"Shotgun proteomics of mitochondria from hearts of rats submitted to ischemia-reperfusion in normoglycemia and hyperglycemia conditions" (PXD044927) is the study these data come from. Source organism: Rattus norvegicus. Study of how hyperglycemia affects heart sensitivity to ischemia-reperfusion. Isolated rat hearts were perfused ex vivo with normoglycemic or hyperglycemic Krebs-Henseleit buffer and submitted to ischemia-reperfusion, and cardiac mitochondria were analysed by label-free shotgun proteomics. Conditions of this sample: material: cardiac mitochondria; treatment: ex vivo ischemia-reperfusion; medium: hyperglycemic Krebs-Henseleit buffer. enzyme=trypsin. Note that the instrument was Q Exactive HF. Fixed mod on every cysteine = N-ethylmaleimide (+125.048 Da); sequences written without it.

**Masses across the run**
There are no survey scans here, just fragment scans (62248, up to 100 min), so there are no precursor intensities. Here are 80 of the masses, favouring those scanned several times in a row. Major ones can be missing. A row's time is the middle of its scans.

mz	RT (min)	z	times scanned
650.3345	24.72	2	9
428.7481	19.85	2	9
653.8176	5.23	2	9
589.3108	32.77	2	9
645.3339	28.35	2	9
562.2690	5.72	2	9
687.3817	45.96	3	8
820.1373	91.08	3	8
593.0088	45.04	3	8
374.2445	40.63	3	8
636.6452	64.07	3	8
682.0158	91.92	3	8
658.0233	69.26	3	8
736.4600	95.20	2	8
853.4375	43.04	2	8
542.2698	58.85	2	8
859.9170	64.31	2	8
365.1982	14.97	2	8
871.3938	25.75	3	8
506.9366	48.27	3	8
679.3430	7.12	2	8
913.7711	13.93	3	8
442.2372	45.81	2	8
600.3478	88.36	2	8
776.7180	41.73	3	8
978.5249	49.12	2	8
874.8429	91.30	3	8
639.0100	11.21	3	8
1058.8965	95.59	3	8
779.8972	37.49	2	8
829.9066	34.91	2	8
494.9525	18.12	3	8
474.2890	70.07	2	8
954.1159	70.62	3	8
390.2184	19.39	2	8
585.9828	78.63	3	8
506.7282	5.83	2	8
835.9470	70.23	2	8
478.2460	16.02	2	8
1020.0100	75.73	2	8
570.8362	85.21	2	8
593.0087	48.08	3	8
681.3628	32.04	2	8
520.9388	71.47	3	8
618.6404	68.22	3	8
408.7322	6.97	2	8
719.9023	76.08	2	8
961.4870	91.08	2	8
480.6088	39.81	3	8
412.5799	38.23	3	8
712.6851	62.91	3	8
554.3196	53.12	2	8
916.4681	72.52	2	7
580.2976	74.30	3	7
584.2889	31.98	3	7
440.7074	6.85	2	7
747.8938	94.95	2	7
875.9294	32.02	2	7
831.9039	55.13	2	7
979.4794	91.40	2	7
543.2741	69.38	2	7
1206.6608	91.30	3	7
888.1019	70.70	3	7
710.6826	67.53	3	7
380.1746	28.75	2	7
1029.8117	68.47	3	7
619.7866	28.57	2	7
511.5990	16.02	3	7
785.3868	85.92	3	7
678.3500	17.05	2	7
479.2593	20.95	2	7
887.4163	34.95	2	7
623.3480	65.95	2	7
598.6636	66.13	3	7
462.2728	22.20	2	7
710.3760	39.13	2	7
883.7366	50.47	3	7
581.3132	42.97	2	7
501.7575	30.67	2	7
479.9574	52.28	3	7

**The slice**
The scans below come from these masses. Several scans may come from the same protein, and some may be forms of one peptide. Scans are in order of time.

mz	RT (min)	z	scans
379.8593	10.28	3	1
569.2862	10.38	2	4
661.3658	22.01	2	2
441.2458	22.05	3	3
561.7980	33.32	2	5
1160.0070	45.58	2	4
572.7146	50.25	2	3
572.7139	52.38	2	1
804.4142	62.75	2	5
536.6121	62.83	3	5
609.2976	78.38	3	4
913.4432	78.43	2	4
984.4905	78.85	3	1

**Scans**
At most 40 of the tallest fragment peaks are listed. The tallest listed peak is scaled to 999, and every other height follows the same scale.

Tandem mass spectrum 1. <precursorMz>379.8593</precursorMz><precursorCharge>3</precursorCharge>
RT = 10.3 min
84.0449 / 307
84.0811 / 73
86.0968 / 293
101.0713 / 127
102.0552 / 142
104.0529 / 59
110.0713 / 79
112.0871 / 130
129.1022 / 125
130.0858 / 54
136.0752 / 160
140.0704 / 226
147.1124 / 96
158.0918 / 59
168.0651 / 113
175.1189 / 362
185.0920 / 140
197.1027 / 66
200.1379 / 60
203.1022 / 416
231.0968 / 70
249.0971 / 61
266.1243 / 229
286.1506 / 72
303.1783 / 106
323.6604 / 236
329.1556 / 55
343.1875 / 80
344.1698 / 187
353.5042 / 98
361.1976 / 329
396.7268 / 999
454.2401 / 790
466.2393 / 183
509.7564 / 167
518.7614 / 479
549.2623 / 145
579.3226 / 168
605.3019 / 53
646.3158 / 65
Fragment assignments:
- y1 +R, 175.1189
- y2 +Q, 303.1783
- y3 +Y, 466.2393
- y4 +I, 579.3226
- y6++ +GR, 396.7268
- y7++ +D, 454.2401
- y8++ +E, 518.7614
- b2 +TE, 231.0968
- y1-NH3, 158.0918
- y2-NH3, 286.1506
- y8-H2O++, 509.7564
- a2, 203.1022
- int(DGR), 329.1556
- immonium E-H2O, 84.0449
- immonium L/I, 86.0968
- immonium Q, 101.0713
- immonium E, 102.0552
- immonium R-NH3, 112.0871
- immonium Y, 136.0752
Proposed peptide: TEDGRIYQR
Certainty: 0.99
Source protein: Succinate dehydrogenase [ubiquinone] flavoprotein subunit, mitochondrial (Sdha, Q920L2)

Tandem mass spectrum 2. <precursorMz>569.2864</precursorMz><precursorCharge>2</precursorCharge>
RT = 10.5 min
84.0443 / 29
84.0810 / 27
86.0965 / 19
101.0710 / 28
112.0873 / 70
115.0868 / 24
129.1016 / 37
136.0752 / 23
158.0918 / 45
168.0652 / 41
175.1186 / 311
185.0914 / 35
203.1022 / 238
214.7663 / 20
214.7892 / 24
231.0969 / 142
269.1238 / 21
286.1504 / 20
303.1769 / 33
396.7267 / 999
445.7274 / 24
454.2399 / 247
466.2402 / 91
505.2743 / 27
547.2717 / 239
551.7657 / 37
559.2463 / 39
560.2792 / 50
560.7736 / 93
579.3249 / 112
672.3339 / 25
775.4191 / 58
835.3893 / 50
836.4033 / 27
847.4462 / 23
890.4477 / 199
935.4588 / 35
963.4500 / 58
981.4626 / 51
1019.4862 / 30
Same neutral mass as scan 1, at another charge and at about the same time. Recurring here: that scan's b2, y1, y2, y3, y4, y6++ and y7++.
Fragment assignments:
- y1 +R, 175.1186
- y2 +Q, 303.1769
- y3 +Y, 466.2402
- y4 +I, 579.3249
- y6++ +GR, 396.7267
- y7++ +D, 454.2399
- b2 +TE, 231.0969
- b5 +DGR, 559.2463
- b6 +I, 672.3339
- b7 +Y, 835.3893
- b8 +Q, 963.4500
- y1-NH3, 158.0918
- y2-NH3, 286.1504
- y6-NH3, 775.4191
- y7-NH3, 890.4477
- y7-NH3++, 445.7274
- y8-NH3, 1019.4862
- a2, 203.1022
- a8, 935.4588
- p-H2O++, 560.2792
- p-NH3++, 560.7736
- immonium E-H2O, 84.0443
- immonium L/I, 86.0965
- immonium Q, 101.0710
- immonium R-NH3, 112.0873
- immonium Y, 136.0752
Proposed peptide: TEDGRIYQR
Certainty: 0.99
Source protein: Succinate dehydrogenase [ubiquinone] flavoprotein subunit, mitochondrial (Sdha, Q920L2)

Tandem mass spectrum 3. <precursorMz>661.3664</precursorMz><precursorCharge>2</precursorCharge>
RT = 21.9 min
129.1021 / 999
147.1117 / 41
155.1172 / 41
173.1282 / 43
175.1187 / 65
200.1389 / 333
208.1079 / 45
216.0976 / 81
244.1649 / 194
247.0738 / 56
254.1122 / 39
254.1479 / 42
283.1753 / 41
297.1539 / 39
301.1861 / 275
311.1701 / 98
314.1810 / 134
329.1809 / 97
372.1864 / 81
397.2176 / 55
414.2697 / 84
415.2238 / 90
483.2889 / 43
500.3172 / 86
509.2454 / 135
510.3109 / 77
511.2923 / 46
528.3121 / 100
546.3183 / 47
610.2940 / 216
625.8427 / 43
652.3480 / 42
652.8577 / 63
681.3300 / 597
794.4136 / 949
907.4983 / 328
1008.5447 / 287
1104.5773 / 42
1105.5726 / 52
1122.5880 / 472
Fragment assignments:
- y1 +R, 175.1187
- y5, 509.2454
- y6 +T, 610.2940
- y7 +A, 681.3300
- y8 +I, 794.4136
- y9 +I, 907.4983
- y10 +T, 1008.5447
- y11 +N, 1122.5880
- y12++ +K, 625.8427
- b2 +AK, 200.1389
- b3 +N, 314.1810
- b5 +TI, 528.3121
- y11-H2O, 1104.5773
- b3-NH3, 297.1539
- b4-H2O, 397.2176
- a5, 500.3172
- int(NT), 216.0976
- int(NTI-H2O), 311.1701
- int(NTI), 329.1809
- y11-H2O 13C, 1105.5726
Proposed peptide: AKNTIIATGGYGR
Certainty: 0.99
Source protein: Succinate dehydrogenase [ubiquinone] flavoprotein subunit, mitochondrial (Sdha, Q920L2)

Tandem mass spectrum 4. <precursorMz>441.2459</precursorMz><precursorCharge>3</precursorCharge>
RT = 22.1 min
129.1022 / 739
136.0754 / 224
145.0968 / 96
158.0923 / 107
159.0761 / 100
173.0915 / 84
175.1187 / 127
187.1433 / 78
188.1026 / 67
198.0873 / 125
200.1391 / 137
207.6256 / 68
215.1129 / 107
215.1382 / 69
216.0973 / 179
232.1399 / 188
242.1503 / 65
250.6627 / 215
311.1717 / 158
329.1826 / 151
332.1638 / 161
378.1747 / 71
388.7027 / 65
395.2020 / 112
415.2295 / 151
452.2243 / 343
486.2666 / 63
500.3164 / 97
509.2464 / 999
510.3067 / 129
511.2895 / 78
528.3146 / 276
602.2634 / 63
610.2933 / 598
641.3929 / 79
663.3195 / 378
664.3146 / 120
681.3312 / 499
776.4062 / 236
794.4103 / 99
The same neutral mass as scan 3, in a different charge state and at about the same time. The peaks in common include scan 3's b2, b5, y1, y5, y6, y7 and y8.
Fragment assignments:
- y1 +R, 175.1187
- y2 +G, 232.1399
- y3 +Y, 395.2020
- y4 +G, 452.2243
- y5 +G, 509.2464
- y6 +T, 610.2933
- y7 +A, 681.3312
- y8 +I, 794.4103
- b2 +AK, 200.1391
- b4 +NT, 415.2295
- b5 +I, 528.3146
- b6 +I, 641.3929
- y1-NH3, 158.0923
- y2-NH3, 215.1129
- y3-NH3, 378.1747
- y7-H2O, 663.3195
- y7-H2O++, 332.1638
- y8-H2O, 776.4062
- y8-H2O++, 388.7027
- b5-H2O, 510.3067
- b5-NH3, 511.2895
- a5, 500.3164
- int(AT-CO), 145.0968
- int(TG), 159.0761
- int(AT), 173.0915
- int(TI-CO), 187.1433
- int(NT-CO), 188.1026
- int(NT-H2O), 198.0873
- int(TI), 215.1382
- int(NT), 216.0973
- int(NTI-H2O), 311.1717
- int(NTI), 329.1826
- immonium Y, 136.0754
Proposed peptide: AKNTIIATGGYGR
Certainty: 0.99
Source protein: Succinate dehydrogenase [ubiquinone] flavoprotein subunit, mitochondrial (Sdha, Q920L2)

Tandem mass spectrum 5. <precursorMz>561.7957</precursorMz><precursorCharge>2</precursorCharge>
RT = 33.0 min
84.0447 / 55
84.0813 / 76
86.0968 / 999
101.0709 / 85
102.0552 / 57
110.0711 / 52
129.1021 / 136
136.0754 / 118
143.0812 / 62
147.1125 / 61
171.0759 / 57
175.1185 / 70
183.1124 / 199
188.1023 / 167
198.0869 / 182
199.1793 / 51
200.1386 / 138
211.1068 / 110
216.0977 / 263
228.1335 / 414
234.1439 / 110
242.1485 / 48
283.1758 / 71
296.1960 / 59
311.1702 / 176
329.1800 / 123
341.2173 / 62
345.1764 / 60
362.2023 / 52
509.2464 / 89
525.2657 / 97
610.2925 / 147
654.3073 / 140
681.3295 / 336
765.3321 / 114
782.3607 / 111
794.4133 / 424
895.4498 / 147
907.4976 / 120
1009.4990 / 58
Compared with scan 4, the neutral mass is about 199.14 Da lighter. The peaks in common include that scan's y1, y5, y6, y7 and y8. Shifted by that mass: that scan's b4 to 216.0977 (b2 here), b5 to 329.1800 (b3 here).
Fragment assignments:
- y1 +R, 175.1185
- y5, 509.2464
- y6 +T, 610.2925
- y7 +A, 681.3295
- y8 +I, 794.4133
- y9 +I, 907.4976
- b2 +NT, 216.0977
- b3 +I, 329.1800
- b2-H2O, 198.0869
- b3-H2O, 311.1702
- a2, 188.1023
- immonium L/I, 86.0968
- immonium Y, 136.0754
Proposed peptide: NTIIATGGYGR
Certainty: 0.90
Source protein: Succinate dehydrogenase [ubiquinone] flavoprotein subunit, mitochondrial (Sdha, Q920L2)

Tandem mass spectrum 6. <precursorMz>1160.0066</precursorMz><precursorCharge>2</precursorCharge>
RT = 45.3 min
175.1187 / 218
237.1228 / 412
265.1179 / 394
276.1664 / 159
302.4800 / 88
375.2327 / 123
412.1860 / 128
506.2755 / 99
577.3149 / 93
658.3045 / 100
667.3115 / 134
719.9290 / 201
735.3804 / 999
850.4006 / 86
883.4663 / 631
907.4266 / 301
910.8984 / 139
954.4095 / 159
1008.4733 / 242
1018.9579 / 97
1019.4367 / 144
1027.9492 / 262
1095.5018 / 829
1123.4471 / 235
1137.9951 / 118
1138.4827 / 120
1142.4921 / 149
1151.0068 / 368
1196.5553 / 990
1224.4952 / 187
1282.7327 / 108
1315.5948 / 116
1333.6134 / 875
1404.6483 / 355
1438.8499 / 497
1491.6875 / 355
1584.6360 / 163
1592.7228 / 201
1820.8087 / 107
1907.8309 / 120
Fragment assignments:
- y1 +R, 175.1187
- y2 +T, 276.1664
- y3 +V, 375.2327
- y4 +M, 506.2755
- y5 +A, 577.3149
- y7 +GT, 735.3804
- y8 +D, 850.4006
- y9 +G, 907.4266
- y10 +T, 1008.4733
- y11 +S, 1095.5018
- y12 +T, 1196.5553
- y13 +H, 1333.6134
- y13++, 667.3115
- y14 +A, 1404.6483
- y15 +S, 1491.6875
- y16 +T, 1592.7228
- y17 +C, 1820.8087
- y17++, 910.8984
- y18 +S, 1907.8309
- y18++, 954.4095
- y19++ +F, 1027.9492
- b2 +TY, 265.1179
- b3 +F, 412.1860
- b9, 1123.4471
- b10 +T, 1224.4952
- b14, 1584.6360
- y13-H2O, 1315.5948
- y13-H2O++, 658.3045
- y19-NH3++, 1019.4367
- a2, 237.1228
- p-H2O++, 1151.0068
Proposed peptide: TYFSCTSAHTSTGDGTAMVTR
Certainty: 0.99
Source protein: Succinate dehydrogenase [ubiquinone] flavoprotein subunit, mitochondrial (Sdha, Q920L2)

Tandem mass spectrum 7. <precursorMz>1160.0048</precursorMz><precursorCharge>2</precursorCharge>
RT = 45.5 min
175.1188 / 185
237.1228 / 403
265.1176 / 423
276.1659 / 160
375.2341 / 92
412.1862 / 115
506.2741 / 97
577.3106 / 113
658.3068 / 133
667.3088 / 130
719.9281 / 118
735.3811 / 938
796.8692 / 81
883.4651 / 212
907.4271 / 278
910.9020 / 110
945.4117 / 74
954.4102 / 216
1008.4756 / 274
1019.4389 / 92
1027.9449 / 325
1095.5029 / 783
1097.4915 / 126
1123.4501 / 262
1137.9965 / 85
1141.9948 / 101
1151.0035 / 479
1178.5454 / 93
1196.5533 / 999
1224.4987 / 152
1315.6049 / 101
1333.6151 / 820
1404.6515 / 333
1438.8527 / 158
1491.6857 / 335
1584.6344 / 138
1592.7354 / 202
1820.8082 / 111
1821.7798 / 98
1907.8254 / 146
Same precursor as scan 6 and at about the same time. Recurring here: that scan's y13++, y14, y15, y16, y17++, y18, y18++ and y19++.
Fragment assignments:
- y1 +R, 175.1188
- y2 +T, 276.1659
- y3 +V, 375.2341
- y4 +M, 506.2741
- y5 +A, 577.3106
- y7 +GT, 735.3811
- y9 +GD, 907.4271
- y10 +T, 1008.4756
- y11 +S, 1095.5029
- y12 +T, 1196.5533
- y13 +H, 1333.6151
- y13++, 667.3088
- y14 +A, 1404.6515
- y15 +S, 1491.6857
- y16 +T, 1592.7354
- y16++, 796.8692
- y17++ +C, 910.9020
- y18 +S, 1907.8254
- y18++, 954.4102
- y19++ +F, 1027.9449
- b2 +TY, 265.1176
- b3 +F, 412.1862
- b9, 1123.4501
- b10 +T, 1224.4987
- b14, 1584.6344
- y12-H2O, 1178.5454
- y13-H2O, 1315.6049
- y13-H2O++, 658.3068
- y18-H2O++, 945.4117
- y19-NH3++, 1019.4389
- a2, 237.1228
- p-H2O++, 1151.0035
Proposed peptide: TYFSCTSAHTSTGDGTAMVTR
Certainty: 0.99
Source protein: Succinate dehydrogenase [ubiquinone] flavoprotein subunit, mitochondrial (Sdha, Q920L2)

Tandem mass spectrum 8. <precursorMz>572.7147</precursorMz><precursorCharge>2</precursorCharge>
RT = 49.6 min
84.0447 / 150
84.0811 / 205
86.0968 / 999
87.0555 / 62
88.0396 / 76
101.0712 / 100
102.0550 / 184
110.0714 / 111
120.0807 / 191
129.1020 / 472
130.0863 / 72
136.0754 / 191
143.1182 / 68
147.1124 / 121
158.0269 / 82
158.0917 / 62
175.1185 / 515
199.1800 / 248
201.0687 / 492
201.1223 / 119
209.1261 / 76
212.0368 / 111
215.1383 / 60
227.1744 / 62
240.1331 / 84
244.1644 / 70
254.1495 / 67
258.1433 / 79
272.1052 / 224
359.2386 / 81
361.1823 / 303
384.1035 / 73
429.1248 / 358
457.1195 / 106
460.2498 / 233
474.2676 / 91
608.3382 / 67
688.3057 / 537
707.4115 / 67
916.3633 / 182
Fragment assignments:
- y1 +R, 175.1185
- y3 +AD, 361.1823
- y4 +V, 460.2498
- y5 +C, 688.3057
- y6 +C, 916.3633
- b2 +CC, 457.1195
- y1-NH3, 158.0917
- a1, 201.0687
- a2, 429.1248
- immonium D, 88.0396
Proposed peptide: CCCVADR
Certainty: 0.99
Source protein: Succinate dehydrogenase [ubiquinone] flavoprotein subunit, mitochondrial (Sdha, Q920L2)

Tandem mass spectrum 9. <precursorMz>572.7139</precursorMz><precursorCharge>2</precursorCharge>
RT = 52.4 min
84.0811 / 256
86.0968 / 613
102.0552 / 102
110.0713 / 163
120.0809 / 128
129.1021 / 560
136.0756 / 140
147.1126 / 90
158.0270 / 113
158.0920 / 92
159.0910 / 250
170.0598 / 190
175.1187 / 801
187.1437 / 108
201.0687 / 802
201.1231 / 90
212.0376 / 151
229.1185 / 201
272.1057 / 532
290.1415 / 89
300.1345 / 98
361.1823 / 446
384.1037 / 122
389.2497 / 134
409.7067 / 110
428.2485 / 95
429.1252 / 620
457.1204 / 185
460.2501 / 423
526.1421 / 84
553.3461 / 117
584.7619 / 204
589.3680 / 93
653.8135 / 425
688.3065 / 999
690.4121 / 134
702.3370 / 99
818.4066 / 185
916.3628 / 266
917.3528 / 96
Same precursor as scan 8, but 3 min later. The peaks in common include that scan's b2, y1, y3, y4, y5 and y6.
Fragment assignments:
- y1 +R, 175.1187
- y2 +D, 290.1415
- y3 +A, 361.1823
- y4 +V, 460.2501
- y5 +C, 688.3065
- y6 +C, 916.3628
- b2 +CC, 457.1204
- y1-NH3, 158.0920
- a1, 201.0687
- a2, 429.1252
Proposed peptide: CCCVADR
Certainty: 0.99
Source protein: Succinate dehydrogenase [ubiquinone] flavoprotein subunit, mitochondrial (Sdha, Q920L2)

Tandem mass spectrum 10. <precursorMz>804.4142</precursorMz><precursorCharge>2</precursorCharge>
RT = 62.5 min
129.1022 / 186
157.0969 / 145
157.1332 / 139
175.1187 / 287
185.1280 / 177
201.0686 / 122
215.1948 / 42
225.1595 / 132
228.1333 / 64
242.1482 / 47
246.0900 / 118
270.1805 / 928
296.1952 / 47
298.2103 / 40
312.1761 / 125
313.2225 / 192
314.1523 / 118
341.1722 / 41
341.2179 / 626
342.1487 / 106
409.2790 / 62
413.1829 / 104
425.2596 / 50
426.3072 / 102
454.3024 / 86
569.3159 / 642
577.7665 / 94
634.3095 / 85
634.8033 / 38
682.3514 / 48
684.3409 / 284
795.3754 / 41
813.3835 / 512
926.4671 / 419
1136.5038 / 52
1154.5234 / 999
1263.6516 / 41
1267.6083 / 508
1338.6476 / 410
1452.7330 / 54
Fragment assignments:
- y1 +R, 175.1187
- y2 +H, 312.1761
- y3 +I, 425.2596
- y5 +GS, 569.3159
- y6 +D, 684.3409
- y7 +E, 813.3835
- y8 +I, 926.4671
- y9 +C, 1154.5234
- y9++, 577.7665
- y10 +L, 1267.6083
- y10++, 634.3095
- y11 +A, 1338.6476
- b2 +GV, 157.0969
- b3 +I, 270.1805
- b4 +A, 341.2179
- b5 +L, 454.3024
- b6 +C, 682.3514
- y7-H2O, 795.3754
- y9-H2O, 1136.5038
- a2, 129.1022
- a4, 313.2225
- a5, 426.3072
- int(IA-CO), 157.1332
- int(IA), 185.1280
- int(IAL), 298.2103
- int(LC-CO), 314.1523
- int(LC), 342.1487
- int(ALC), 413.1829
Proposed peptide: GVIALCIEDGSIHR
Certainty: 0.99
Source protein: Succinate dehydrogenase [ubiquinone] flavoprotein subunit, mitochondrial (Sdha, Q920L2)

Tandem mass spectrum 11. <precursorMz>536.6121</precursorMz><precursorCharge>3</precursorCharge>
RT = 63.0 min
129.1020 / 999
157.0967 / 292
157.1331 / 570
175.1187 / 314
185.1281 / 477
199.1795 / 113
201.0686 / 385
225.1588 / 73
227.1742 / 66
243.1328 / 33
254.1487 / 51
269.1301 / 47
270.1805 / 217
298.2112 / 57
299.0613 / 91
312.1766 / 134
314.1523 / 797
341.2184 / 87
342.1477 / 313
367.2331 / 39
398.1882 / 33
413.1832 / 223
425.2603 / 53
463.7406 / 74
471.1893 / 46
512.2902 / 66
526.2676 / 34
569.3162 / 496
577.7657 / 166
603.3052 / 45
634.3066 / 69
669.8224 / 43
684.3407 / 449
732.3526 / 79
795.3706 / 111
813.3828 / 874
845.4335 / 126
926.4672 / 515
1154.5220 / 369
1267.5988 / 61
Same neutral mass as scan 10, in a different charge state and at about the same time. Shared peaks include that scan's y5, y6, y7, y8, y9, y9++, y10 and y10++.
Fragment assignments:
- y1 +R, 175.1187
- y2 +H, 312.1766
- y3 +I, 425.2603
- y4 +S, 512.2902
- y5 +G, 569.3162
- y6 +D, 684.3407
- y7 +E, 813.3828
- y8 +I, 926.4672
- y8++, 463.7406
- y9 +C, 1154.5220
- y9++, 577.7657
- y10 +L, 1267.5988
- y10++, 634.3066
- y11++ +A, 669.8224
- b2 +GV, 157.0967
- b3 +I, 270.1805
- b4 +A, 341.2184
- y7-H2O, 795.3706
- y7-H2O++, 398.1882
- a2, 129.1020
- int(IA-CO), 157.1331
- int(IA), 185.1281
- int(IE), 243.1328
- int(IAL), 298.2112
- int(LC-CO), 314.1523
- int(LC), 342.1477
- int(ALC), 413.1832
- int(CIE), 471.1893
- int(IALC), 526.2676
Proposed peptide: GVIALCIEDGSIHR
Certainty: 0.99
Source protein: Succinate dehydrogenase [ubiquinone] flavoprotein subunit, mitochondrial (Sdha, Q920L2)

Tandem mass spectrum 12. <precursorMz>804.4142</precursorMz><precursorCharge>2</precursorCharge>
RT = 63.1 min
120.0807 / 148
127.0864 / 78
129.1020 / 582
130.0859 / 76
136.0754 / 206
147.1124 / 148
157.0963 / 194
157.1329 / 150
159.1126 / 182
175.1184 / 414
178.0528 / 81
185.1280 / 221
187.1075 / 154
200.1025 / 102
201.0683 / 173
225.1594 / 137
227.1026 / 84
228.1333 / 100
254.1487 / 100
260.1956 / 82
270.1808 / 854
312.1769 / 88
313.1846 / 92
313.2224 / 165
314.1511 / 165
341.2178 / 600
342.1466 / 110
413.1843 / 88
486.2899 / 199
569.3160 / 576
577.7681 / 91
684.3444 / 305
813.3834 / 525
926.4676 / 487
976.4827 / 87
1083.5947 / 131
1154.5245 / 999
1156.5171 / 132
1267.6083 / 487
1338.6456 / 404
The same precursor as scan 10. Recurring here: that scan's y5, y6, y7, y8, y9, y9++, y10 and y11.
Fragment assignments:
- y1 +R, 175.1184
- y2 +H, 312.1769
- y5 +GSI, 569.3160
- y6 +D, 684.3444
- y7 +E, 813.3834
- y8 +I, 926.4676
- y9 +C, 1154.5245
- y9++, 577.7681
- y10 +L, 1267.6083
- y11 +A, 1338.6456
- b2 +GV, 157.0963
- b3 +I, 270.1808
- b4 +A, 341.2178
- a2, 129.1020
- a4, 313.2224
- int(IA-CO), 157.1329
- int(IA), 185.1280
- int(LC-CO), 314.1511
- int(LC), 342.1466
- int(ALC), 413.1843
Proposed peptide: GVIALCIEDGSIHR
Certainty: 0.99
Source protein: Succinate dehydrogenase [ubiquinone] flavoprotein subunit, mitochondrial (Sdha, Q920L2)

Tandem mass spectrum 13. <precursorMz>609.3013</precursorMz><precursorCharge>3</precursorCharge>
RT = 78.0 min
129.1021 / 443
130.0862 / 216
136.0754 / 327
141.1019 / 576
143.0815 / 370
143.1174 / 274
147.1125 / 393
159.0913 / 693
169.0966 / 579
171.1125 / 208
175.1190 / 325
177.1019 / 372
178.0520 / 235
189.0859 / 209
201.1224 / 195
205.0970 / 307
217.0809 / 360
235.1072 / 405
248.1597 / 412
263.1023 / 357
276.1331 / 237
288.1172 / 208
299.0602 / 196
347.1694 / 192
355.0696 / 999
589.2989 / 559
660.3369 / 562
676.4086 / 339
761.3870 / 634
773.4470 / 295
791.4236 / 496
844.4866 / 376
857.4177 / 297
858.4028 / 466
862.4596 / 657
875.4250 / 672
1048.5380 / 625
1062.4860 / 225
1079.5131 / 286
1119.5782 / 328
Fragment assignments:
- y1 +K, 147.1125
- y2 +T, 248.1597
- y4 +CL, 589.2989
- y5 +A, 660.3369
- y6 +T, 761.3870
- y7 +N, 875.4250
- y9 +GF, 1079.5131
- b2 +AA, 143.0815
- b4 +FG, 347.1694
- y1-H2O, 129.1021
- y1-NH3, 130.0862
- y7-H2O, 857.4177
- y7-NH3, 858.4028
- y9-NH3, 1062.4860
- int(AFG), 276.1331
- int(SEA), 288.1172
Proposed peptide: AAFGLSEAGFNTACLTK
Certainty: 0.90
Source protein: Succinate dehydrogenase [ubiquinone] flavoprotein subunit, mitochondrial (Sdha, Q920L2)

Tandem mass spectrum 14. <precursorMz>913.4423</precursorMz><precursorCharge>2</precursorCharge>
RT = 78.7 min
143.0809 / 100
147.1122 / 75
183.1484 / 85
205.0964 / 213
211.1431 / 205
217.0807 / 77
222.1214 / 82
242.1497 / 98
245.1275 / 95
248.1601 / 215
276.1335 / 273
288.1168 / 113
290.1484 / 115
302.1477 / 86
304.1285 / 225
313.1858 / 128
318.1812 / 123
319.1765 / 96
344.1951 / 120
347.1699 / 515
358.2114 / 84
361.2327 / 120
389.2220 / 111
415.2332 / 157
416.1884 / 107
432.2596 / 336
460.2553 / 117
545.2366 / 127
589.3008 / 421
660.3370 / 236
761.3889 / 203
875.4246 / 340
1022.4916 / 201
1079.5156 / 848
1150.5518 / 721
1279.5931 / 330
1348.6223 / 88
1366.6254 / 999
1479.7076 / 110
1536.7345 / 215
The same neutral mass as scan 13, at another charge. Recurring here: that scan's b4, y1, y2, y4, y5, y6, y7 and y9.
Fragment assignments:
- y1 +K, 147.1122
- y2 +T, 248.1601
- y4 +CL, 589.3008
- y5 +A, 660.3370
- y6 +T, 761.3889
- y7 +N, 875.4246
- y8 +F, 1022.4916
- y9 +G, 1079.5156
- y10 +A, 1150.5518
- y11 +E, 1279.5931
- y12 +S, 1366.6254
- y13 +L, 1479.7076
- y14 +G, 1536.7345
- b2 +AA, 143.0809
- b3 +F, 290.1484
- b4 +G, 347.1699
- b5 +L, 460.2553
- y12-H2O, 1348.6223
- a4, 319.1765
- a5, 432.2596
- int(FG), 205.0964
- int(SE), 217.0807
- int(AFG), 276.1335
- int(SEA), 288.1168
- int(FGL), 318.1812
Proposed peptide: AAFGLSEAGFNTACLTK
Certainty: 0.99
Source protein: Succinate dehydrogenase [ubiquinone] flavoprotein subunit, mitochondrial (Sdha, Q920L2)

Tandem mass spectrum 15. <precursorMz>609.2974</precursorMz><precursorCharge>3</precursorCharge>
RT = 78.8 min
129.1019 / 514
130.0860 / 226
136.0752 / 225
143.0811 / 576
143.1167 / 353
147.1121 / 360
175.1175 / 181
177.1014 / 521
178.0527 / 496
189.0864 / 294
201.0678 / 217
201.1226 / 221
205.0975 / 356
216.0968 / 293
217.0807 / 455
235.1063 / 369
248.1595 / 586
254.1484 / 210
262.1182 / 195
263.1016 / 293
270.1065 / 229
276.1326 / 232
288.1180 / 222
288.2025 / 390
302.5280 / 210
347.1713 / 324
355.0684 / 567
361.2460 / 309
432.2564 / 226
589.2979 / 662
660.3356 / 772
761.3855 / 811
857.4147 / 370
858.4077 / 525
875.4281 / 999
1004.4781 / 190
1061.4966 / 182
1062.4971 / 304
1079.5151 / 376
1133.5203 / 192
Same neutral mass as scan 14, at another charge and at about the same time. Shared peaks include scan 14's b4, y1, y2, y4, y5, y6, y7 and y9.
Fragment assignments:
- y1 +K, 147.1121
- y2 +T, 248.1595
- y3 +L, 361.2460
- y4 +C, 589.2979
- y5 +A, 660.3356
- y6 +T, 761.3855
- y7 +N, 875.4281
- y9 +GF, 1079.5151
- b2 +AA, 143.0811
- b4 +FG, 347.1713
- y1-H2O, 129.1019
- y1-NH3, 130.0860
- y7-H2O, 857.4147
- y7-NH3, 858.4077
- y8-H2O, 1004.4781
- y9-H2O, 1061.4966
- y9-NH3, 1062.4971
- y10-NH3, 1133.5203
- int(FG-CO), 177.1014
- int(SE-CO), 189.0864
- int(LS), 201.1226
- int(FG), 205.0975
- int(NT), 216.0968
- int(SE), 217.0807
- int(FN), 262.1182
- int(SEA-H2O), 270.1065
- int(AFG), 276.1326
- int(SEA), 288.1180
Proposed peptide: AAFGLSEAGFNTACLTK
Certainty: 0.99
Source protein: Succinate dehydrogenase [ubiquinone] flavoprotein subunit, mitochondrial (Sdha, Q920L2)

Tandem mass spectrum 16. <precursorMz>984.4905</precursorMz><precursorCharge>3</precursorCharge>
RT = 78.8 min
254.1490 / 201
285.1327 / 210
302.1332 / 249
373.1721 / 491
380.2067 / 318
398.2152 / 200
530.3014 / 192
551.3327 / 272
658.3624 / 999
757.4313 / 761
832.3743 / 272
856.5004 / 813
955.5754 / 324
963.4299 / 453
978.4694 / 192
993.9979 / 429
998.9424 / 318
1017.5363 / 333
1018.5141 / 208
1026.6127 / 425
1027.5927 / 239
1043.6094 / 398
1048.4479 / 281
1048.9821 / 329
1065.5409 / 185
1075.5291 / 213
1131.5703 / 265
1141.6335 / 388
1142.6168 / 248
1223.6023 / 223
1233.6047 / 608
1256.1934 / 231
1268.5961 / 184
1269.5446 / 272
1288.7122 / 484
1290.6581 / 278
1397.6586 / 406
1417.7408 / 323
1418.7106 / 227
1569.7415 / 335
Fragment assignments:
- y6, 530.3014
- y8 +GA, 658.3624
- y9 +V, 757.4313
- y10 +V, 856.5004
- y11 +V, 955.5754
- y12 +A, 1026.6127
- y13 +D, 1141.6335
- y14 +F, 1288.7122
- y15 +E, 1417.7408
- y20++, 993.9979
- y21++ +Y, 1075.5291
- y24++ +STQ, 1233.6047
- b3 +VSD, 302.1332
- b4 +A, 373.1721
- b13, 1397.6586
- b15++ +HE, 832.3743
- b17++ +FD, 963.4299
- b18++ +A, 998.9424
- b25++, 1268.5961
- p-H2O+++, 978.4694
Proposed peptide: VSDAISTQYPVVDHEFDAVVVGAGGAGLR with a sodium ion in place of a proton (+21.982 Da); the site is not settled
Certainty: 0.90
Source protein: Succinate dehydrogenase [ubiquinone] flavoprotein subunit, mitochondrial (Sdha, Q920L2)

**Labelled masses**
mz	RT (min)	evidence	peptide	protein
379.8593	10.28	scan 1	TEDGRIYQR	Sdha
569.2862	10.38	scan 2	TEDGRIYQR	Sdha
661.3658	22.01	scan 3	AKNTIIATGGYGR	Sdha
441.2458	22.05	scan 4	AKNTIIATGGYGR	Sdha
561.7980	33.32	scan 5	NTIIATGGYGR	Sdha
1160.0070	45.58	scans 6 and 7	TYFSCTSAHTSTGDGTAMVTR	Sdha
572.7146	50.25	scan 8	CCCVADR	Sdha
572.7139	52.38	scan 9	CCCVADR	Sdha
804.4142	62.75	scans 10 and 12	GVIALCIEDGSIHR	Sdha
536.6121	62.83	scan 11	GVIALCIEDGSIHR	Sdha
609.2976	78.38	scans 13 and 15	AAFGLSEAGFNTACLTK	Sdha
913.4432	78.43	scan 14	AAFGLSEAGFNTACLTK	Sdha
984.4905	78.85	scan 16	VSDAISTQYPVVDHEFDAVVVGAGGAGLR with a sodium ion in place of a proton (+21.982 Da) (unlocalised)	Sdha

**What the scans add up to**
- Scans 1, 2, 3, 4, 5, 6, 7, 8, 9, 10, 11, 12, 13, 14, 15 and 16: 8 peptides of Succinate dehydrogenase [ubiquinone] flavoprotein subunit, mitochondrial (Sdha, Q920L2). These scans cover residues 39-84, 155-163, 181-187, 225-238 and 241-274 of its 656 residues.